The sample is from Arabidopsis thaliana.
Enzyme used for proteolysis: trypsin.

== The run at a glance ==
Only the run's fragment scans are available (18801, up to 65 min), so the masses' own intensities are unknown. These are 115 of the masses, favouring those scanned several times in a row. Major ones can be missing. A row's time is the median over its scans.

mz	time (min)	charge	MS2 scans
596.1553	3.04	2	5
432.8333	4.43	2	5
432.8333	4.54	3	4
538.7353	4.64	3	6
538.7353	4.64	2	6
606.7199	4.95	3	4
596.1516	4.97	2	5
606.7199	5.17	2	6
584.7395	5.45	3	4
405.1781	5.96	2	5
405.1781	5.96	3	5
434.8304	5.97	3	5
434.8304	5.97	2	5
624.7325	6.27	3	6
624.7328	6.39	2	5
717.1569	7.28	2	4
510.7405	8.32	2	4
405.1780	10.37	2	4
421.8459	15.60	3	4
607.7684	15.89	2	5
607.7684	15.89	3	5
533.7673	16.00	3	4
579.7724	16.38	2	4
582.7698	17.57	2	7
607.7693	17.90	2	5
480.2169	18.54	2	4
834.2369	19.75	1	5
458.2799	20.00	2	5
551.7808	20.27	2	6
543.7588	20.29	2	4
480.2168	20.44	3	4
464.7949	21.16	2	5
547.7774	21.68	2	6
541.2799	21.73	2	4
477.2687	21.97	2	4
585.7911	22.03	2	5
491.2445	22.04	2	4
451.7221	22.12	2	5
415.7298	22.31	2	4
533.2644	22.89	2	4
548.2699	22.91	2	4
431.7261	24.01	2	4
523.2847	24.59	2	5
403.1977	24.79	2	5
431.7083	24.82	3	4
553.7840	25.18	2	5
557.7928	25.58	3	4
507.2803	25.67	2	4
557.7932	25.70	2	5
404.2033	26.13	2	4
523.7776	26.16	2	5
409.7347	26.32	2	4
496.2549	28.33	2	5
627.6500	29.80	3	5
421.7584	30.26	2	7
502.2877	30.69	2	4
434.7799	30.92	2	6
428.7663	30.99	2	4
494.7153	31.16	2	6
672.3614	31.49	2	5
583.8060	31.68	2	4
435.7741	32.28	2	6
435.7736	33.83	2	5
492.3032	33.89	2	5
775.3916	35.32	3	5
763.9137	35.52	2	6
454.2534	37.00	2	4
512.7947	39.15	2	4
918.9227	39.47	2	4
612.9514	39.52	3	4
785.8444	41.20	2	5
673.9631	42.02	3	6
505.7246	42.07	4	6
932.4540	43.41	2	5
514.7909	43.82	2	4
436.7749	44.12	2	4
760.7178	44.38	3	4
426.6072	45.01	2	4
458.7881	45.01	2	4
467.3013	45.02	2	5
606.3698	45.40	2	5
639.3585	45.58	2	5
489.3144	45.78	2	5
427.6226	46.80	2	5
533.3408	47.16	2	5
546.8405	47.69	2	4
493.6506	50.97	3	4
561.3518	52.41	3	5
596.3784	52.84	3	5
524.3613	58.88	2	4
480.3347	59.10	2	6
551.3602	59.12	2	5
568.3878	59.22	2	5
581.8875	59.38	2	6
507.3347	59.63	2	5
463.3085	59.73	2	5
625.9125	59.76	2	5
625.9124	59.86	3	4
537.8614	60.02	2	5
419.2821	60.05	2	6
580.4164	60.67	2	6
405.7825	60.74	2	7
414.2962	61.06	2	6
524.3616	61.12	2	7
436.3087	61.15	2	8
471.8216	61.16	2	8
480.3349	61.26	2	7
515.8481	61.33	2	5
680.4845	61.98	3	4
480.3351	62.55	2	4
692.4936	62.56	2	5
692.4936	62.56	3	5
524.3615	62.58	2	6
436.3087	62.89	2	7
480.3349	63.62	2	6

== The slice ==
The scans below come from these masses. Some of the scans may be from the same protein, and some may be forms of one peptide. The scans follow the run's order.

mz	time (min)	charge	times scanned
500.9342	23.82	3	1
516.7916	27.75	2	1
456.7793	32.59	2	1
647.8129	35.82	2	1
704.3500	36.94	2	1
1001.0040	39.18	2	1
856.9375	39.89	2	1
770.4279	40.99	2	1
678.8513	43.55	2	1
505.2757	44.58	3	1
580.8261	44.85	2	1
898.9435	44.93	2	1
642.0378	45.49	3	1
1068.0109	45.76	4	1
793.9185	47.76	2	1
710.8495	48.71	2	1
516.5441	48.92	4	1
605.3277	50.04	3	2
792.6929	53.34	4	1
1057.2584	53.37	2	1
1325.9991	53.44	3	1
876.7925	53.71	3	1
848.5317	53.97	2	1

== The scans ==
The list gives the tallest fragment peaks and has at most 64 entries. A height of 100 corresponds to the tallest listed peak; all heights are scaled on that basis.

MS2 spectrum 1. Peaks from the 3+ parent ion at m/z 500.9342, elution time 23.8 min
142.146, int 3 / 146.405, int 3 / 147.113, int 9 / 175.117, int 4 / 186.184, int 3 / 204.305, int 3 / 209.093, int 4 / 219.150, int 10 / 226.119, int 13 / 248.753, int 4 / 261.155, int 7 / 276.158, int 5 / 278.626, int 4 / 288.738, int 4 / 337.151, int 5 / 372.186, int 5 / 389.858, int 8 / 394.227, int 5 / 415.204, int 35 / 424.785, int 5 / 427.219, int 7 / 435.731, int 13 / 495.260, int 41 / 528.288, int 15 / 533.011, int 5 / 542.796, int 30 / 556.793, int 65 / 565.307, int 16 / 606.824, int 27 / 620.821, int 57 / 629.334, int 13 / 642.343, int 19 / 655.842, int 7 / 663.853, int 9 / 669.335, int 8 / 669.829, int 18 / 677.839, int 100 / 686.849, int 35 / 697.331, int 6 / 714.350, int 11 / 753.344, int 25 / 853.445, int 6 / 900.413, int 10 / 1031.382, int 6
Possible identities:
1. RSGNIADRIEQNK (almost certain, 99%)
From: Surfeit locus protein 6 (AN1_LOCUS21330, A0A654FYJ4)
Explained peaks:
y1 147.113
y2 261.155
y3-NH3 372.186
y6(2+) 394.227
b4 415.204
b8-NH3(2+) 427.219
b8(2+) 435.731
prec-NH3(3+) 495.260
b5 528.288
b10(2+) 556.793
b11(2+) 620.821
y11(2+) 629.334
b12-NH3(2+) 669.335
b12(2+) 677.839
b7-NH3 697.331
b7 714.350

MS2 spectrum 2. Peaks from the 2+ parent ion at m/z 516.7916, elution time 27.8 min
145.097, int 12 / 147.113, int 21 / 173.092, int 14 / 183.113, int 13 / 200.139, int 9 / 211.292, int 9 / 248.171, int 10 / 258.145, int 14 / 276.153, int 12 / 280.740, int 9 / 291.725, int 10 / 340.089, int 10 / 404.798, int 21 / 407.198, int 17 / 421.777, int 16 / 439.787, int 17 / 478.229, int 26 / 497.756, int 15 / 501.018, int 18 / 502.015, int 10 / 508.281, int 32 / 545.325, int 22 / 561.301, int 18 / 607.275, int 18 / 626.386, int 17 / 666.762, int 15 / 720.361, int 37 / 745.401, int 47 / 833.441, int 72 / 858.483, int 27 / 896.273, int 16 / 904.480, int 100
Possible identities:
1. KALIEAMEK (almost certain, 99%)
From: Large ribosomal subunit protein eL14y (RPL14B, Q9T043)
Explained peaks:
y1 147.113
b2-NH3 183.113
b2 200.139
y2-H2O 258.145
y2 276.153
y3 407.198
y4 478.229
prec-NH3(2+) 508.281
y5 607.275
b6 626.386
y6 720.361
y7 833.441
y8 904.480

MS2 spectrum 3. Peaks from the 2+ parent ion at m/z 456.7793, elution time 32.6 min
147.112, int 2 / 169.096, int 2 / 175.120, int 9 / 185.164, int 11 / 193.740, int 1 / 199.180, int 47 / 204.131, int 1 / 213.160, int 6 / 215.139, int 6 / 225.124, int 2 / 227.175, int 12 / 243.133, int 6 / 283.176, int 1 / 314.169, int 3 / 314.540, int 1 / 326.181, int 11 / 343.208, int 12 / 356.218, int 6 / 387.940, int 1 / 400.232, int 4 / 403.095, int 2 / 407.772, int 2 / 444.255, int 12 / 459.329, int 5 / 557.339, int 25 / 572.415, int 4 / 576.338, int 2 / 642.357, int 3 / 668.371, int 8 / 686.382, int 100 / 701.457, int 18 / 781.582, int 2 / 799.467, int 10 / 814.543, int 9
Possible identities:
1. LIELTPAR (almost certain, 99%)
From: Surfeit locus protein 6 (AN1_LOCUS21330, A0A654FYJ4)
Explained peaks:
int. PA 169.096
y1 175.120
a2 199.180
int. LT 215.139
int. IE-H2O 225.124
b2 227.175
int. IE 243.133
y3-NH3 326.181
y3 343.208
b3 356.218
y7(2+) 400.232
y4 444.255
y5 557.339
y6-H2O 668.371
y6 686.382
y7 799.467

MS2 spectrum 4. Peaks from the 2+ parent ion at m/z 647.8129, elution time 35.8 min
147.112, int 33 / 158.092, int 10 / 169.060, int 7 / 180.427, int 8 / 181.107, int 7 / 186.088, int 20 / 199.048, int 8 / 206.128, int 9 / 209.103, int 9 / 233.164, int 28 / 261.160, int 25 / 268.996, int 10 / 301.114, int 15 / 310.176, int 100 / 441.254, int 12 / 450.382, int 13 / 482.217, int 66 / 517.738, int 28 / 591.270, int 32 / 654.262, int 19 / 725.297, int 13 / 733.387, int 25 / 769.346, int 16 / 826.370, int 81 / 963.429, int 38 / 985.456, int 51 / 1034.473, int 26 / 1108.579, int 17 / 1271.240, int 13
Possible identities:
1. LFAHGTWGDYK (almost certain, 99%)
From: COP9 signalosome complex subunit 7 (CSN7, Q94JU3)
Explained peaks:
y1 147.112
int. AH-CO 181.107
int. AH 209.103
a2 233.164
b2 261.160
y2 310.176
y4 482.217
y9(2+) 517.738
y10(2+) 591.270
y6 769.346
y7 826.370
y8 963.429
b9 985.456
y9 1034.473

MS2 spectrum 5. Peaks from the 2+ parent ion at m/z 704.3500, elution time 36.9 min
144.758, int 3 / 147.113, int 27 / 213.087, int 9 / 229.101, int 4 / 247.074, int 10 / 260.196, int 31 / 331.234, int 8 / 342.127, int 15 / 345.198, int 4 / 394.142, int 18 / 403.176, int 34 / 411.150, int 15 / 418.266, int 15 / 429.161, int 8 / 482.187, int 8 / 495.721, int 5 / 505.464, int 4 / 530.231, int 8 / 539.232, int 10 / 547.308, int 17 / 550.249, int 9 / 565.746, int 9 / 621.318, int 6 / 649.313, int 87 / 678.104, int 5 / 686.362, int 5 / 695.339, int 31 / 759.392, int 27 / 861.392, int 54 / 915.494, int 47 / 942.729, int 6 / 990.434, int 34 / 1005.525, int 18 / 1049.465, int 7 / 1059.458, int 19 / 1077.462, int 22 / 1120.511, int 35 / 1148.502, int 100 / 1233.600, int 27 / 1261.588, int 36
Possible identities:
1. RMDFVPDESAIK (almost certain, 99%)
From: Small ribosomal subunit protein eS17z (RPS17A, P49205) (or a close relative)
Explained peaks:
y1 147.113
int. PD 213.087
int. MD 247.074
y2 260.196
y3 331.234
int. PDE 342.127
int. MDF 394.142
b3 403.176
y4 418.266
int. PDES 429.161
b8(2+) 495.721
b9-H2O(2+) 530.231
b9(2+) 539.232
y5 547.308
b4 550.249
b10-H2O(2+) 565.746
a5 621.318
b5 649.313
prec-H2O(2+) 695.339
y7 759.392
b7 861.392
b8 990.434
y9 1005.525
a9 1049.465
b9-H2O 1059.458
b9 1077.462
a10 1120.511
b10 1148.502
a11 1233.600
b11 1261.588

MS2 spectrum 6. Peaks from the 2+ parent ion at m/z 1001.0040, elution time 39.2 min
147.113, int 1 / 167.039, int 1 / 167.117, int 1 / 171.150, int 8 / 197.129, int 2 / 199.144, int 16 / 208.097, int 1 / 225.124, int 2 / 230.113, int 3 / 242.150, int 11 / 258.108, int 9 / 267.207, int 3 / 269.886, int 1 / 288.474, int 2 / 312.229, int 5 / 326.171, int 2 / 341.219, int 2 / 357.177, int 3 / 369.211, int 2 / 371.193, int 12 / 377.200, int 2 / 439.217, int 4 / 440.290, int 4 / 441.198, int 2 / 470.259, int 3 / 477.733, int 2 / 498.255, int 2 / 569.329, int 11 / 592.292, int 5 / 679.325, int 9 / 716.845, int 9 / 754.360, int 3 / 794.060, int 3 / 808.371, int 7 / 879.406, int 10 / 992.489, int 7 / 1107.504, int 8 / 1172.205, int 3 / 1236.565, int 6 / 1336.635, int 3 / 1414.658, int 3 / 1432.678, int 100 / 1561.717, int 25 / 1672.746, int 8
Possible identities:
1. VVIQEPVEDLAESSQTEK (almost certain, 99%)
From: Eukaryotic translation initiation factor 2 subunit beta (EIF2B, Q41969)
Explained peaks:
y1 147.113
a2 171.150
int. PV 197.129
b2 199.144
int. QT 230.113
int. IQ 242.150
int. QE 258.108
b3 312.229
int. EPV 326.171
int. VIQ 341.219
int. IQE 371.193
y3 377.200
b4 440.290
int. PVED 441.198
int. VIQE 470.259
b5 569.329
y5 592.292
y6 679.325
y13(2+) 716.845
y7 808.371
y8 879.406
y9 992.489
y10 1107.504
y11 1236.565
y13-H2O 1414.658
y13 1432.678
y14 1561.717
y15-NH3 1672.746

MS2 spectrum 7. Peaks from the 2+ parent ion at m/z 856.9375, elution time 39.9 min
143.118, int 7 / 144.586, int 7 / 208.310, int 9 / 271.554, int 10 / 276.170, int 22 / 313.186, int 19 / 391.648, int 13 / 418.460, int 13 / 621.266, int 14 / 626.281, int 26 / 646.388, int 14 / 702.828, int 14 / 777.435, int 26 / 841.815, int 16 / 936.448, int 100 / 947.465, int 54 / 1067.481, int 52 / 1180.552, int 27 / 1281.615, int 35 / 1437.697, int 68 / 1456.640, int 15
Possible identities:
1. FKGVTLMPNVGYGSDK (highly likely, 90%)
From: Large ribosomal subunit protein eL32z (RPL32A, P49211) (or a close relative)
Explained peaks:
b2 276.170
y6 626.281
b6 646.388
b7 777.435
y9 936.448
y10 1067.481
y11 1180.552
y12 1281.615
y14 1437.697

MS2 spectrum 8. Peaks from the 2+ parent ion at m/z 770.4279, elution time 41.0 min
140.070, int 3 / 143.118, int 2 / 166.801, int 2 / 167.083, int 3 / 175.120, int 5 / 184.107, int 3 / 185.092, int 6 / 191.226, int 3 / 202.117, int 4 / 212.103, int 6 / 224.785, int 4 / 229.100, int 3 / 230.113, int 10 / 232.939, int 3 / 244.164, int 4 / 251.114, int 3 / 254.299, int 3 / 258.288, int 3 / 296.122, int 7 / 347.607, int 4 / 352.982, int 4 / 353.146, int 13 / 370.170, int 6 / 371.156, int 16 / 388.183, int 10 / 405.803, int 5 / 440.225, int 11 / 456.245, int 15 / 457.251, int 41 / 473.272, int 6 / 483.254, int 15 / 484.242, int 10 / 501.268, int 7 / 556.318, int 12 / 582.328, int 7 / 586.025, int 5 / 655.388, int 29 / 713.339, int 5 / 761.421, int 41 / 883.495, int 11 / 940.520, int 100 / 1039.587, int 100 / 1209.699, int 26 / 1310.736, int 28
Possible identities:
1. QTTGIVGLDVVPNAR (almost certain, 99%)
From: Probable NADH dehydrogenase [ubiquinone] 1 alpha subcomplex subunit 5, mitochondrial (At5g52840, Q9FLX7)
Explained peaks:
y1 175.120
a2 202.117
b2-H2O 212.103
b2 230.113
b4-H2O 370.170
b4-NH3 371.156
b4 388.183
y4-NH3 440.225
y4 457.251
a5 473.272
b5-H2O 483.254
b5-NH3 484.242
b5 501.268
y5 556.318
b6-H2O 582.328
y6 655.388
prec-H2O(2+) 761.421
y8 883.495
y9 940.520
y10 1039.587
y12 1209.699
y13 1310.736

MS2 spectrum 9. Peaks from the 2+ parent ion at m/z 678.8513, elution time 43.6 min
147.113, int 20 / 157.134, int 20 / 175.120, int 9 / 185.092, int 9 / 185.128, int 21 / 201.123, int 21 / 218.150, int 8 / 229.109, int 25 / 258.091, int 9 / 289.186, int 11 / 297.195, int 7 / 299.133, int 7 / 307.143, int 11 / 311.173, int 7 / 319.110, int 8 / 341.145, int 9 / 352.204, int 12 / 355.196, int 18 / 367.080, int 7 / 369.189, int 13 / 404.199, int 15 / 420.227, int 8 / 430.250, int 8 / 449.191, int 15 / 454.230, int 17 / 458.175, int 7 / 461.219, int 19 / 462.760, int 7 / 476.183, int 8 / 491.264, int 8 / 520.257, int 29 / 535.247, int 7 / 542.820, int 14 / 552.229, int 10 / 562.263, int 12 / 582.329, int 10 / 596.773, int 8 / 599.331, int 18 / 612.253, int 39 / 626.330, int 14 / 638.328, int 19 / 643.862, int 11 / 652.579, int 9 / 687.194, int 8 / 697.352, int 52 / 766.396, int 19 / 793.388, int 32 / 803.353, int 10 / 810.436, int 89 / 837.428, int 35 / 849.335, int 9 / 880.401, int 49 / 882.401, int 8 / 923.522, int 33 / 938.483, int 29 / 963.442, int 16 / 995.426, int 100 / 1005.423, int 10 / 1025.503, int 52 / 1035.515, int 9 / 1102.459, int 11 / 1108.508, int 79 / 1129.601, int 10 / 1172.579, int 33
Possible identities:
1. ALFSTAQFAMAAK (almost certain, 99%)
From: AT3G21215 protein (At3g21215, Q9ASW4)
Explained peaks:
y1 147.113
a2 157.134
b2 185.128
y2-NH3 201.123
y2 218.150
y3 289.186
y4 420.227
y5 491.264
y6 638.328
y7 766.396
y8 837.428
y9 938.483
y10 1025.503
y11 1172.579

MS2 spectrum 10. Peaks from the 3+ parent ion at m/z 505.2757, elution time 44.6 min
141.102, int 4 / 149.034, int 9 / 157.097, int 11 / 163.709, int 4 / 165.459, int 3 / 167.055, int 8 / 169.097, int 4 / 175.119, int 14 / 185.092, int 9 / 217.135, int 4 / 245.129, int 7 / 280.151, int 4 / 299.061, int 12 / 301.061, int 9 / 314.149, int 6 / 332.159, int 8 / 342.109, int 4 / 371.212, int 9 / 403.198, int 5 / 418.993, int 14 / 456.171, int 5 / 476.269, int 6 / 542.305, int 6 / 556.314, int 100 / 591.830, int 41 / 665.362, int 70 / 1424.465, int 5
Possible identities:
1. SPFAPALAEALRDR (highly likely, 90%)
From: SUPPRESSOR-OF-WHITE-APRICOT/SURP RNA-binding domain containing protein 1 (SWAP1, O49570)
Explained peaks:
int. AP-CO 141.102
a2 157.097
int. AP 169.097
y1 175.119
b2 185.092
int. PF-CO 217.135
int. PF 245.129
b3-H2O 314.149
b3 332.159
b4 403.198
y4-NH3 542.305
y10(2+) 556.314
y11(2+) 591.830
y12(2+) 665.362

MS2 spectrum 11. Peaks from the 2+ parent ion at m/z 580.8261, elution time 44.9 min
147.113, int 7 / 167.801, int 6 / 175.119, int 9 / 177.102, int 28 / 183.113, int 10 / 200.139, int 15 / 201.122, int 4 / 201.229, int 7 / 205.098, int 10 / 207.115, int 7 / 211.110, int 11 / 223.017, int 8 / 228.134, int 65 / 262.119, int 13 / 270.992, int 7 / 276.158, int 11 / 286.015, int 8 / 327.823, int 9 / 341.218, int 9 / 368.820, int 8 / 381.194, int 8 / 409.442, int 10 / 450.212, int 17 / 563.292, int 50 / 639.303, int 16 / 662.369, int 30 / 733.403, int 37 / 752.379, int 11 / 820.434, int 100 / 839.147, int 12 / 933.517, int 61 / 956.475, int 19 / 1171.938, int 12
Possible identities:
1. LNLSAVIMGSR (almost certain, 99%)
From: Universal stress protein PHOS34 (PHOS34, Q8L4N1)
Explained peaks:
y1 175.119
int. LS-H2O 183.113
a2 200.139
int. LS 201.122
b2-NH3 211.110
b2 228.134
b3 341.218
y4 450.212
y5 563.292
y6 662.369
y7 733.403
y8 820.434
y9 933.517

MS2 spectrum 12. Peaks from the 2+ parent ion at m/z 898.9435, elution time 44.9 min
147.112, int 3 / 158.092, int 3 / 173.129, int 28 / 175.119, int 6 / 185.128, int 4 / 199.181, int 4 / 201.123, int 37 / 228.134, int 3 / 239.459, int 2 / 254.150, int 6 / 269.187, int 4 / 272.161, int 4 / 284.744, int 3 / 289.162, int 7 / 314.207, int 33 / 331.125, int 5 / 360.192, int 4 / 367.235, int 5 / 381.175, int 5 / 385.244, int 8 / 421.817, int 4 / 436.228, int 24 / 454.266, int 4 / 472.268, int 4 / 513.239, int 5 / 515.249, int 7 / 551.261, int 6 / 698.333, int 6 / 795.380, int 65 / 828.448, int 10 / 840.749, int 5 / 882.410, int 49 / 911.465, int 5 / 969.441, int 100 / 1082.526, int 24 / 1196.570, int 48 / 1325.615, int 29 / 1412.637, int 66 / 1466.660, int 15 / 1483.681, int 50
Possible identities:
1. SIIASENLSSPFDFNR (almost certain, 99%)
From: Probable calcium-binding protein CML13 (CML13, Q94AZ4)
Explained peaks:
y1-NH3 158.092
a2 173.129
y1 175.119
int. IA 185.128
b2 201.123
int. NL 228.134
int. IAS-H2O 254.150
int. IAS 272.161
y2 289.162
b3 314.207
int. SEN 331.125
b4-H2O 367.235
b4 385.244
y3 436.228
b5-H2O 454.266
y4 551.261
y5 698.333
y6 795.380
b8 828.448
y7 882.410
y8 969.441
y9 1082.526
y10 1196.570
y11 1325.615
y12 1412.637
y13-NH3 1466.660
y13 1483.681

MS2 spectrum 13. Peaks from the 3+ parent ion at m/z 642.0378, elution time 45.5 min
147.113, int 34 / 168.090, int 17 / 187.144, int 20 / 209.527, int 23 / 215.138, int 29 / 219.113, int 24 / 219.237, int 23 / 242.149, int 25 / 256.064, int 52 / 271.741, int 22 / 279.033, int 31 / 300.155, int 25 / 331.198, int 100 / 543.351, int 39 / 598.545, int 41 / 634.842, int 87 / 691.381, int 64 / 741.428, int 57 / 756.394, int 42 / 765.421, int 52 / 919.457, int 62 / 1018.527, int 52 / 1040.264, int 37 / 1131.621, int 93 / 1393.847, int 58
Possible identities:
1. VALRNDSYVLHLVLPSK (almost certain, 99%)
From: hypothetical protein (AT9943_LOCUS19623, A0A7G2FBV7) (or a close relative)
Explained peaks:
y1 147.113
y3 331.198
y5 543.351
b11(2+) 634.842
b12(2+) 691.381
b7 756.394
b8 919.457
b9 1018.527
b10 1131.621

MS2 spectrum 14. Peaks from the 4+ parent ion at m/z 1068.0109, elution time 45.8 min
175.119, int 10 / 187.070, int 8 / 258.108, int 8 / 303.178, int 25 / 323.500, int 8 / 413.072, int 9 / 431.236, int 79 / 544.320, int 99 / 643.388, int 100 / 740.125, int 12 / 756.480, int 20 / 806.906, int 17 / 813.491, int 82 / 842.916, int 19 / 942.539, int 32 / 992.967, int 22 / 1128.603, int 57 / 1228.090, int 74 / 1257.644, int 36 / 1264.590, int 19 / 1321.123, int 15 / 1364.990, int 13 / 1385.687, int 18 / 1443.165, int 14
Possible identities:
1. KKPAESSLLNNESVDAGEDLDEIANDEQEGEEGIVLQQR (highly likely, 90%)
From: a variant or close relative of Eukaryotic translation initiation factor 2 subunit beta (EIF2B, Q41969)
Explained peaks:
y1 175.119
int. DA 187.070
int. EQ 258.108
y2 303.178
y3 431.236
y4 544.320
y5 643.388
y6 756.480
b15(2+) 806.906
y7 813.491
y8 942.539
b19(2+) 992.967
y10 1128.603
b23(2+) 1228.090
y11 1257.644
y12 1385.687

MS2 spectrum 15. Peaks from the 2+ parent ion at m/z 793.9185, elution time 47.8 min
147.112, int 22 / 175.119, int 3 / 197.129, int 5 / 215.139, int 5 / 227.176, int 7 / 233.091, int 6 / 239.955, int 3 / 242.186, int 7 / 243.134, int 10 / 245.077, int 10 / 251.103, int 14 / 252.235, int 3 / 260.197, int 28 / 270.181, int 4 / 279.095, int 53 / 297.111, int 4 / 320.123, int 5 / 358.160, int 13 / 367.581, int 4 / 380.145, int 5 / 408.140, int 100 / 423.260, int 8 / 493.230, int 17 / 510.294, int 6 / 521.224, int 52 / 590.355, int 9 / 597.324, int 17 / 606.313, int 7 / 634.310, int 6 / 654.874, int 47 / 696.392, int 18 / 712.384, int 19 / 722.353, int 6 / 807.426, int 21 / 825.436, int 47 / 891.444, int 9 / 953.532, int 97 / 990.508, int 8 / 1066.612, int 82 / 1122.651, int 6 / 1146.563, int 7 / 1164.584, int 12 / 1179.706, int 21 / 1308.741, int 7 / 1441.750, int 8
Possible identities:
1. YDEIIKEVSSYLK (almost certain, 99%)
From: Elongation factor 1-alpha 1 (A1, P0DH99)
Explained peaks:
y1 147.112
int. EI-CO 215.139
int. II 227.176
y2-H2O 242.186
int. EI 243.134
int. DE 245.077
a2 251.103
y2 260.197
b2 279.095
int. DEI 358.160
a3 380.145
b3 408.140
y3 423.260
a4 493.230
y4 510.294
b4 521.224
y10(2+) 590.355
y5 597.324
a5 606.313
b5 634.310
y11(2+) 654.874
y6 696.392
y12(2+) 712.384
y7-H2O 807.426
y7 825.436
b7 891.444
y8 953.532
b8 990.508
y9 1066.612
b10-H2O 1146.563
b10 1164.584
y10 1179.706
y11 1308.741

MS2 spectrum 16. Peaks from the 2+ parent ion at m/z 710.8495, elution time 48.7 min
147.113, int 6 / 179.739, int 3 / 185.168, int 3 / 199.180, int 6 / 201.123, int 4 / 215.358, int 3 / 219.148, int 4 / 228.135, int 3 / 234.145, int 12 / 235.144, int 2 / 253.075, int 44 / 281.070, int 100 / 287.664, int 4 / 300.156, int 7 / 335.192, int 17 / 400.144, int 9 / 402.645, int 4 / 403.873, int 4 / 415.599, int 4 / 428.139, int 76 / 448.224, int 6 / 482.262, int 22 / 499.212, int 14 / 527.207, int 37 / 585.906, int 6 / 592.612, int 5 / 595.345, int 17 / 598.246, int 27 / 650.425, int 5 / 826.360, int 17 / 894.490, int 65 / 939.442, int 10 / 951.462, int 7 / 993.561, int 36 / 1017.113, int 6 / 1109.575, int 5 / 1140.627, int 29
Possible identities:
1. C[Pyro-carbamidomethyl]HFVAIDIFTSK (more likely than not, 75%)
From: Eukaryotic translation initiation factor 5A-1 (ELF5A-1, Q9XI91) (or a close relative), if the peptide is right
Explained peaks:
y1 147.113
y2 234.145
a2 253.075
b2 281.070
int. AID 300.156
y3 335.192
a3 400.144
b3 428.139
y4 482.262
a4 499.212
b4 527.207
y5 595.345
b5 598.246
b7 826.360
y8 894.490
b8 939.442
y9 993.561
y10 1140.627

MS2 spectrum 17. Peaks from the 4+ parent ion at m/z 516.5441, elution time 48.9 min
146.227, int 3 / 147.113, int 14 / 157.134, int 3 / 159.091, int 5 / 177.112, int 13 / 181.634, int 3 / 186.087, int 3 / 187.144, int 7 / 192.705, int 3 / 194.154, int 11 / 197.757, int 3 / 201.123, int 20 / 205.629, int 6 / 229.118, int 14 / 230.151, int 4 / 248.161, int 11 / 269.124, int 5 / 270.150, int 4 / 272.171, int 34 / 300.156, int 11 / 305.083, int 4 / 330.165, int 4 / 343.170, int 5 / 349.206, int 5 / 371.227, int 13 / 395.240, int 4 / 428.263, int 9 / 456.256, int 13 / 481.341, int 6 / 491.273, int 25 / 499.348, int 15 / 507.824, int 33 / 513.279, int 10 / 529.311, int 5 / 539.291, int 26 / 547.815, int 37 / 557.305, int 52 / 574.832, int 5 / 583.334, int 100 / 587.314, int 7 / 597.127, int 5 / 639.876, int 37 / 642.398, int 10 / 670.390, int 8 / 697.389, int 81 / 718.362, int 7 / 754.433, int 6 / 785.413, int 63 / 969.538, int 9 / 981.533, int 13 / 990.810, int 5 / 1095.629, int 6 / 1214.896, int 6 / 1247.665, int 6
Possible identities:
1. ERGITIDIALWK[Trimethyl]FETTK (highly likely, 85%)
From: Elongation factor 1-alpha 1 (A1, P0DH99)
Explained peaks:
y1 147.113
imm. W 159.091
int. ID-CO 201.123
int. ID 229.118
y2-H2O 230.151
y2 248.161
b2-NH3 269.124
b5-H2O(2+) 270.150
int. DIA 300.156
int. TID 330.165
b3 343.170
y3 349.206
a4 428.263
b4 456.256
y7(2+) 491.273
b13(3+) 529.311
b5-H2O 539.291
y8(2+) 547.815
b5 557.305
y9(2+) 583.334
y10(2+) 639.876
b6 670.390
y11(2+) 697.389
b7 785.413
b9 969.538
y7 981.533

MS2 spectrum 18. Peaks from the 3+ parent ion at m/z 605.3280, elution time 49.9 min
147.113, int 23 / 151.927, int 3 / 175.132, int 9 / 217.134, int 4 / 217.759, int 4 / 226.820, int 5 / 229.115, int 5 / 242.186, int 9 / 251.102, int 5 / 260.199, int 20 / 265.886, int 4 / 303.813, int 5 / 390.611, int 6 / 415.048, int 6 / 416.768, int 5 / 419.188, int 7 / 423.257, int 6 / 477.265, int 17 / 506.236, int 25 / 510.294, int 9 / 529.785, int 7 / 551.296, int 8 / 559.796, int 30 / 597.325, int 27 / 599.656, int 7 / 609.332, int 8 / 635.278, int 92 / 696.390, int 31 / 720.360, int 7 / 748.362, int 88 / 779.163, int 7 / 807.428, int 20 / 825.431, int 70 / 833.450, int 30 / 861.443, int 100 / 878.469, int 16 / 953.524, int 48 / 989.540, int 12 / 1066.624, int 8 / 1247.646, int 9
Compared with scan 15, this peptide measures about 227.14 Da heavier. Recurring here: scan 15's y2, y3, y4, y5, y6, y7, y8 and y9. Shifted by that mass: that scan's b2 to 506.236 (b4 here), b3 to 635.278 (b5 here), b4 to 748.362 (b6 here), b5 to 861.443 (b7 here).
Possible identities:
1. ARYDEIIKEVSSYLK (almost certain, 99%)
From: Elongation factor 1-alpha 1 (A1, P0DH99)
Explained peaks:
y1 147.113
y2-H2O 242.186
int. SY 251.102
y2 260.199
y3 423.257
y8(2+) 477.265
b4 506.236
y4 510.294
b9(2+) 559.796
y5 597.325
prec-NH3(3+) 599.656
b10(2+) 609.332
b5 635.278
y6 696.390
b6 748.362
y7-H2O 807.428
y7 825.431
a7 833.450
b7 861.443
y8 953.524
b8 989.540
y9 1066.624

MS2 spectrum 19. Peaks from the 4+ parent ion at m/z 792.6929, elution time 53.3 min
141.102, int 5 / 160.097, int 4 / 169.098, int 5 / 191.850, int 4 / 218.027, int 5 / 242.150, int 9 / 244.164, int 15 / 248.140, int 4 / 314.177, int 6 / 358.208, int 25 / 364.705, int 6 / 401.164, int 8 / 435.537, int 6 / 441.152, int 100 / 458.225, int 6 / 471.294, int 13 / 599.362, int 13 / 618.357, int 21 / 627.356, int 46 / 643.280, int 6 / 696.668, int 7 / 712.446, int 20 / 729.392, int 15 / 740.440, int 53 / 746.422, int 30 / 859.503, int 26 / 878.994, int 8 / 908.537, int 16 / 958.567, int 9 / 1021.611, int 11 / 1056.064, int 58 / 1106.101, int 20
Possible identities:
1. RIGVNSIPAIEEVNIFKDDVVIQFINPK (highly likely, 90%)
From: Basic transcription factor 3 (BTF3, Q9SMW7)
Explained peaks:
int. PA-CO 141.102
int. PA 169.098
int. IQ 242.150
y2 244.164
b6(2+) 314.177
y3 358.208
int. KDDV 458.225
y4 471.294
a6 599.362
y5 618.357
b6 627.356
a7 712.446
y6-NH3 729.392
b7 740.440
y6 746.422
y7 859.503
b9 908.537
y8 958.567
b10 1021.611
b19(2+) 1056.064

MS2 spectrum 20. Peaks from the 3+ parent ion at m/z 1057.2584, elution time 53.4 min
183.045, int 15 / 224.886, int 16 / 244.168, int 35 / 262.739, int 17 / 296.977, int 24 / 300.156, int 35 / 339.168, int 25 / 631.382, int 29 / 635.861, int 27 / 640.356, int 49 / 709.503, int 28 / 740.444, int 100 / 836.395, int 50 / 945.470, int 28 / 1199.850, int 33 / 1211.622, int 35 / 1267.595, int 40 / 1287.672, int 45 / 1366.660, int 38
Possible identities:
1. RIGVNSIPAIEEVNIFKDDVVIQFINPK selected as M+2 (about even, 60%)
From: Basic transcription factor 3 (BTF3, Q9SMW7), if the peptide is right
Explained peaks:
y2 244.168
b12(2+) 640.356
b7 740.444
y11 1287.672

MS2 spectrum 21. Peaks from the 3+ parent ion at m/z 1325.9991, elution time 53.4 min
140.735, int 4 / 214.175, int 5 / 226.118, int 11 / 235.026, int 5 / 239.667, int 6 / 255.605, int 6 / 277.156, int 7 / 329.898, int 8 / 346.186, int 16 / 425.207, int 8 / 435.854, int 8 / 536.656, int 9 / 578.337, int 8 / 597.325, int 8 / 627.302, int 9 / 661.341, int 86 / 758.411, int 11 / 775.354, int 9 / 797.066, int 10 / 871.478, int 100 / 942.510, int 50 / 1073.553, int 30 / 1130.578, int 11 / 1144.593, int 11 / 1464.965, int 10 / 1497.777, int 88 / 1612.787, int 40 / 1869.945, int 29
Possible identities:
1. VDKETLEMLASLGMSDTLGISAVDPQQAMAPIPAFGGGR selected as M+2 (highly likely, 90%)
From: Small ribosomal subunit protein eS17z (RPS17A, P49205)
Explained peaks:
int. PQ 226.118
y4 346.186
y7 661.341
y9 871.478
y10 942.510
y11 1073.553
b10 1130.578
y12 1144.593
y15 1497.777
y16 1612.787
y19 1869.945

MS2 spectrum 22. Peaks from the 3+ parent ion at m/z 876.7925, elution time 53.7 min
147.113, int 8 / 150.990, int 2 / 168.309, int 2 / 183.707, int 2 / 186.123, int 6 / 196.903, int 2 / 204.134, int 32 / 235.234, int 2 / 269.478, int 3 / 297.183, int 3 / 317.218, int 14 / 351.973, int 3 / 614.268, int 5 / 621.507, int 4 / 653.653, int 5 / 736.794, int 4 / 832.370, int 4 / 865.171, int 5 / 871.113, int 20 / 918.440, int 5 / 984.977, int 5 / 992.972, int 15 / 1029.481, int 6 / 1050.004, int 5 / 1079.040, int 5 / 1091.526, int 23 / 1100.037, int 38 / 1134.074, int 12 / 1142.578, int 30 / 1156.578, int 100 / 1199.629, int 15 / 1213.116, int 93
Possible identities:
1. RLGC[Carbamidomethyl]GQVEELIEEARDELTLIGK (highly likely, 90%)
From: Probable NADH dehydrogenase [ubiquinone] 1 alpha subcomplex subunit 5, mitochondrial (At5g52840, Q9FLX7)
Explained peaks:
y1 147.113
y2-H2O 186.123
y2 204.134
y3 317.218
prec-NH3(3+) 871.113
b17(2+) 992.972
b9 1029.481
b19-NH3(2+) 1091.526
b19(2+) 1100.037
b20(2+) 1156.578
b21(2+) 1213.116

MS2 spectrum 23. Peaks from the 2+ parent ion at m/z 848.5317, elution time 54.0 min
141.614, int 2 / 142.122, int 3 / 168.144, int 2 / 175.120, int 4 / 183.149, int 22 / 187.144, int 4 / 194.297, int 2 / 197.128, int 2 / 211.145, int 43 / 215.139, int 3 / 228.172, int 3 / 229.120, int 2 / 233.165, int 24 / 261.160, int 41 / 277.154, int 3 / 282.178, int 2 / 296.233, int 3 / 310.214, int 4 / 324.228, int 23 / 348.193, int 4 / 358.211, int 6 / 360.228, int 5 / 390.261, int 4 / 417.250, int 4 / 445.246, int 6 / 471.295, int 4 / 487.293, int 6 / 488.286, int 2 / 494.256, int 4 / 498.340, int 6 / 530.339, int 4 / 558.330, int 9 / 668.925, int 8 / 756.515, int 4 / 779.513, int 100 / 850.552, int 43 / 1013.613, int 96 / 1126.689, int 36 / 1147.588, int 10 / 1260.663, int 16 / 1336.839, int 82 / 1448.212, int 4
Possible identities:
1. FLVPLIYAPALPLIR (almost certain, 99%)
From: Uncharacterized protein (AXX17_At1g62740, A0A178WF68)
Explained peaks:
y1 175.120
int. PL-CO 183.149
int. VP 197.128
int. PL 211.145
a2 233.165
b2 261.160
int. IY 277.154
int. LVP 310.214
int. PLI 324.228
int. IYA 348.193
b3 360.228
y7(2+) 390.261
int. IYAP 445.246
int. PLIY 487.293
y4 498.340
int. PLIYA 558.330
y12(2+) 668.925
y7 779.513
y8 850.552
y9 1013.613
y10 1126.689
y12 1336.839

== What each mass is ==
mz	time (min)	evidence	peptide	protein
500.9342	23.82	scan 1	RSGNIADRIEQNK	Surfeit locus protein 6 (A0A654FYJ4)
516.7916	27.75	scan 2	KALIEAMEK	RPL14B
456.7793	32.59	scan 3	LIELTPAR	Surfeit locus protein 6 (A0A654FYJ4)
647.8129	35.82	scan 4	LFAHGTWGDYK	CSN7
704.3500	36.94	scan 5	RMDFVPDESAIK	RPS17A (or a close relative)
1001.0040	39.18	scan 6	VVIQEPVEDLAESSQTEK	EIF2B
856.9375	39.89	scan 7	FKGVTLMPNVGYGSDK	RPL32A (or a close relative)
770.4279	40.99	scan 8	QTTGIVGLDVVPNAR	At5g52840
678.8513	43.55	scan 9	ALFSTAQFAMAAK	AT3G21215 protein (Q9ASW4)
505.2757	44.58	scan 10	SPFAPALAEALRDR	SWAP1
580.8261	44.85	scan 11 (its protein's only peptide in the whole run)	LNLSAVIMGSR	PHOS34 (rests on one peptide)
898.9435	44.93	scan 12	SIIASENLSSPFDFNR	CML13
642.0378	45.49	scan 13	VALRNDSYVLHLVLPSK	hypothetical protein (A0A7G2FBV7) (or a close relative)
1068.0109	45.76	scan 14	KKPAESSLLNNESVDAGEDLDEIANDEQEGEEGIVLQQR	a variant or close relative of EIF2B
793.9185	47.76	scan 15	YDEIIKEVSSYLK	A1
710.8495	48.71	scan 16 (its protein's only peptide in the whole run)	C[Pyro-carbamidomethyl]HFVAIDIFTSK (uncertain)	ELF5A-1 (or a close relative), if the peptide is right (rests on one peptide)
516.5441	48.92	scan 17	ERGITIDIALWK[Trimethyl]FETTK	A1
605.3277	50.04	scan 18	ARYDEIIKEVSSYLK	A1
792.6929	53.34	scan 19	RIGVNSIPAIEEVNIFKDDVVIQFINPK	BTF3
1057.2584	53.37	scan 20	RIGVNSIPAIEEVNIFKDDVVIQFINPK selected as M+2 (uncertain)	BTF3, if the peptide is right
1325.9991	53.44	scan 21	VDKETLEMLASLGMSDTLGISAVDPQQAMAPIPAFGGGR selected as M+2	RPS17A
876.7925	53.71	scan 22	RLGC[Carbamidomethyl]GQVEELIEEARDELTLIGK	At5g52840
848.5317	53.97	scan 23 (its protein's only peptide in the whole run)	FLVPLIYAPALPLIR	Uncharacterized protein (A0A178WF68) (rests on one peptide)

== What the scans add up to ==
- Scans 1 and 3: 2 peptides of Surfeit locus protein 6 (AN1_LOCUS21330, A0A654FYJ4). These scans cover residues 34-41 and 345-357 of its 386 residues.
- Scans 5 and 21: 2 peptides of Small ribosomal subunit protein eS17z (RPS17A, P49205). These scans cover residues 81-92 and 98-136 of its 141 residues. 1 of the peptides could also come from a close relative.
- Scans 6 and 14: 2 peptides of Eukaryotic translation initiation factor 2 subunit beta (EIF2B, Q41969) or of its close relatives.
- Scans 8 and 22: 2 peptides of Probable NADH dehydrogenase [ubiquinone] 1 alpha subcomplex subunit 5, mitochondrial (At5g52840, Q9FLX7). These scans cover residues 16-30 and 80-102 of its 169 residues.
- Scans 15, 17 and 18: 3 peptides of Elongation factor 1-alpha 1 (A1, P0DH99). These scans cover residues 68-84 and 165-179 of its 449 residues.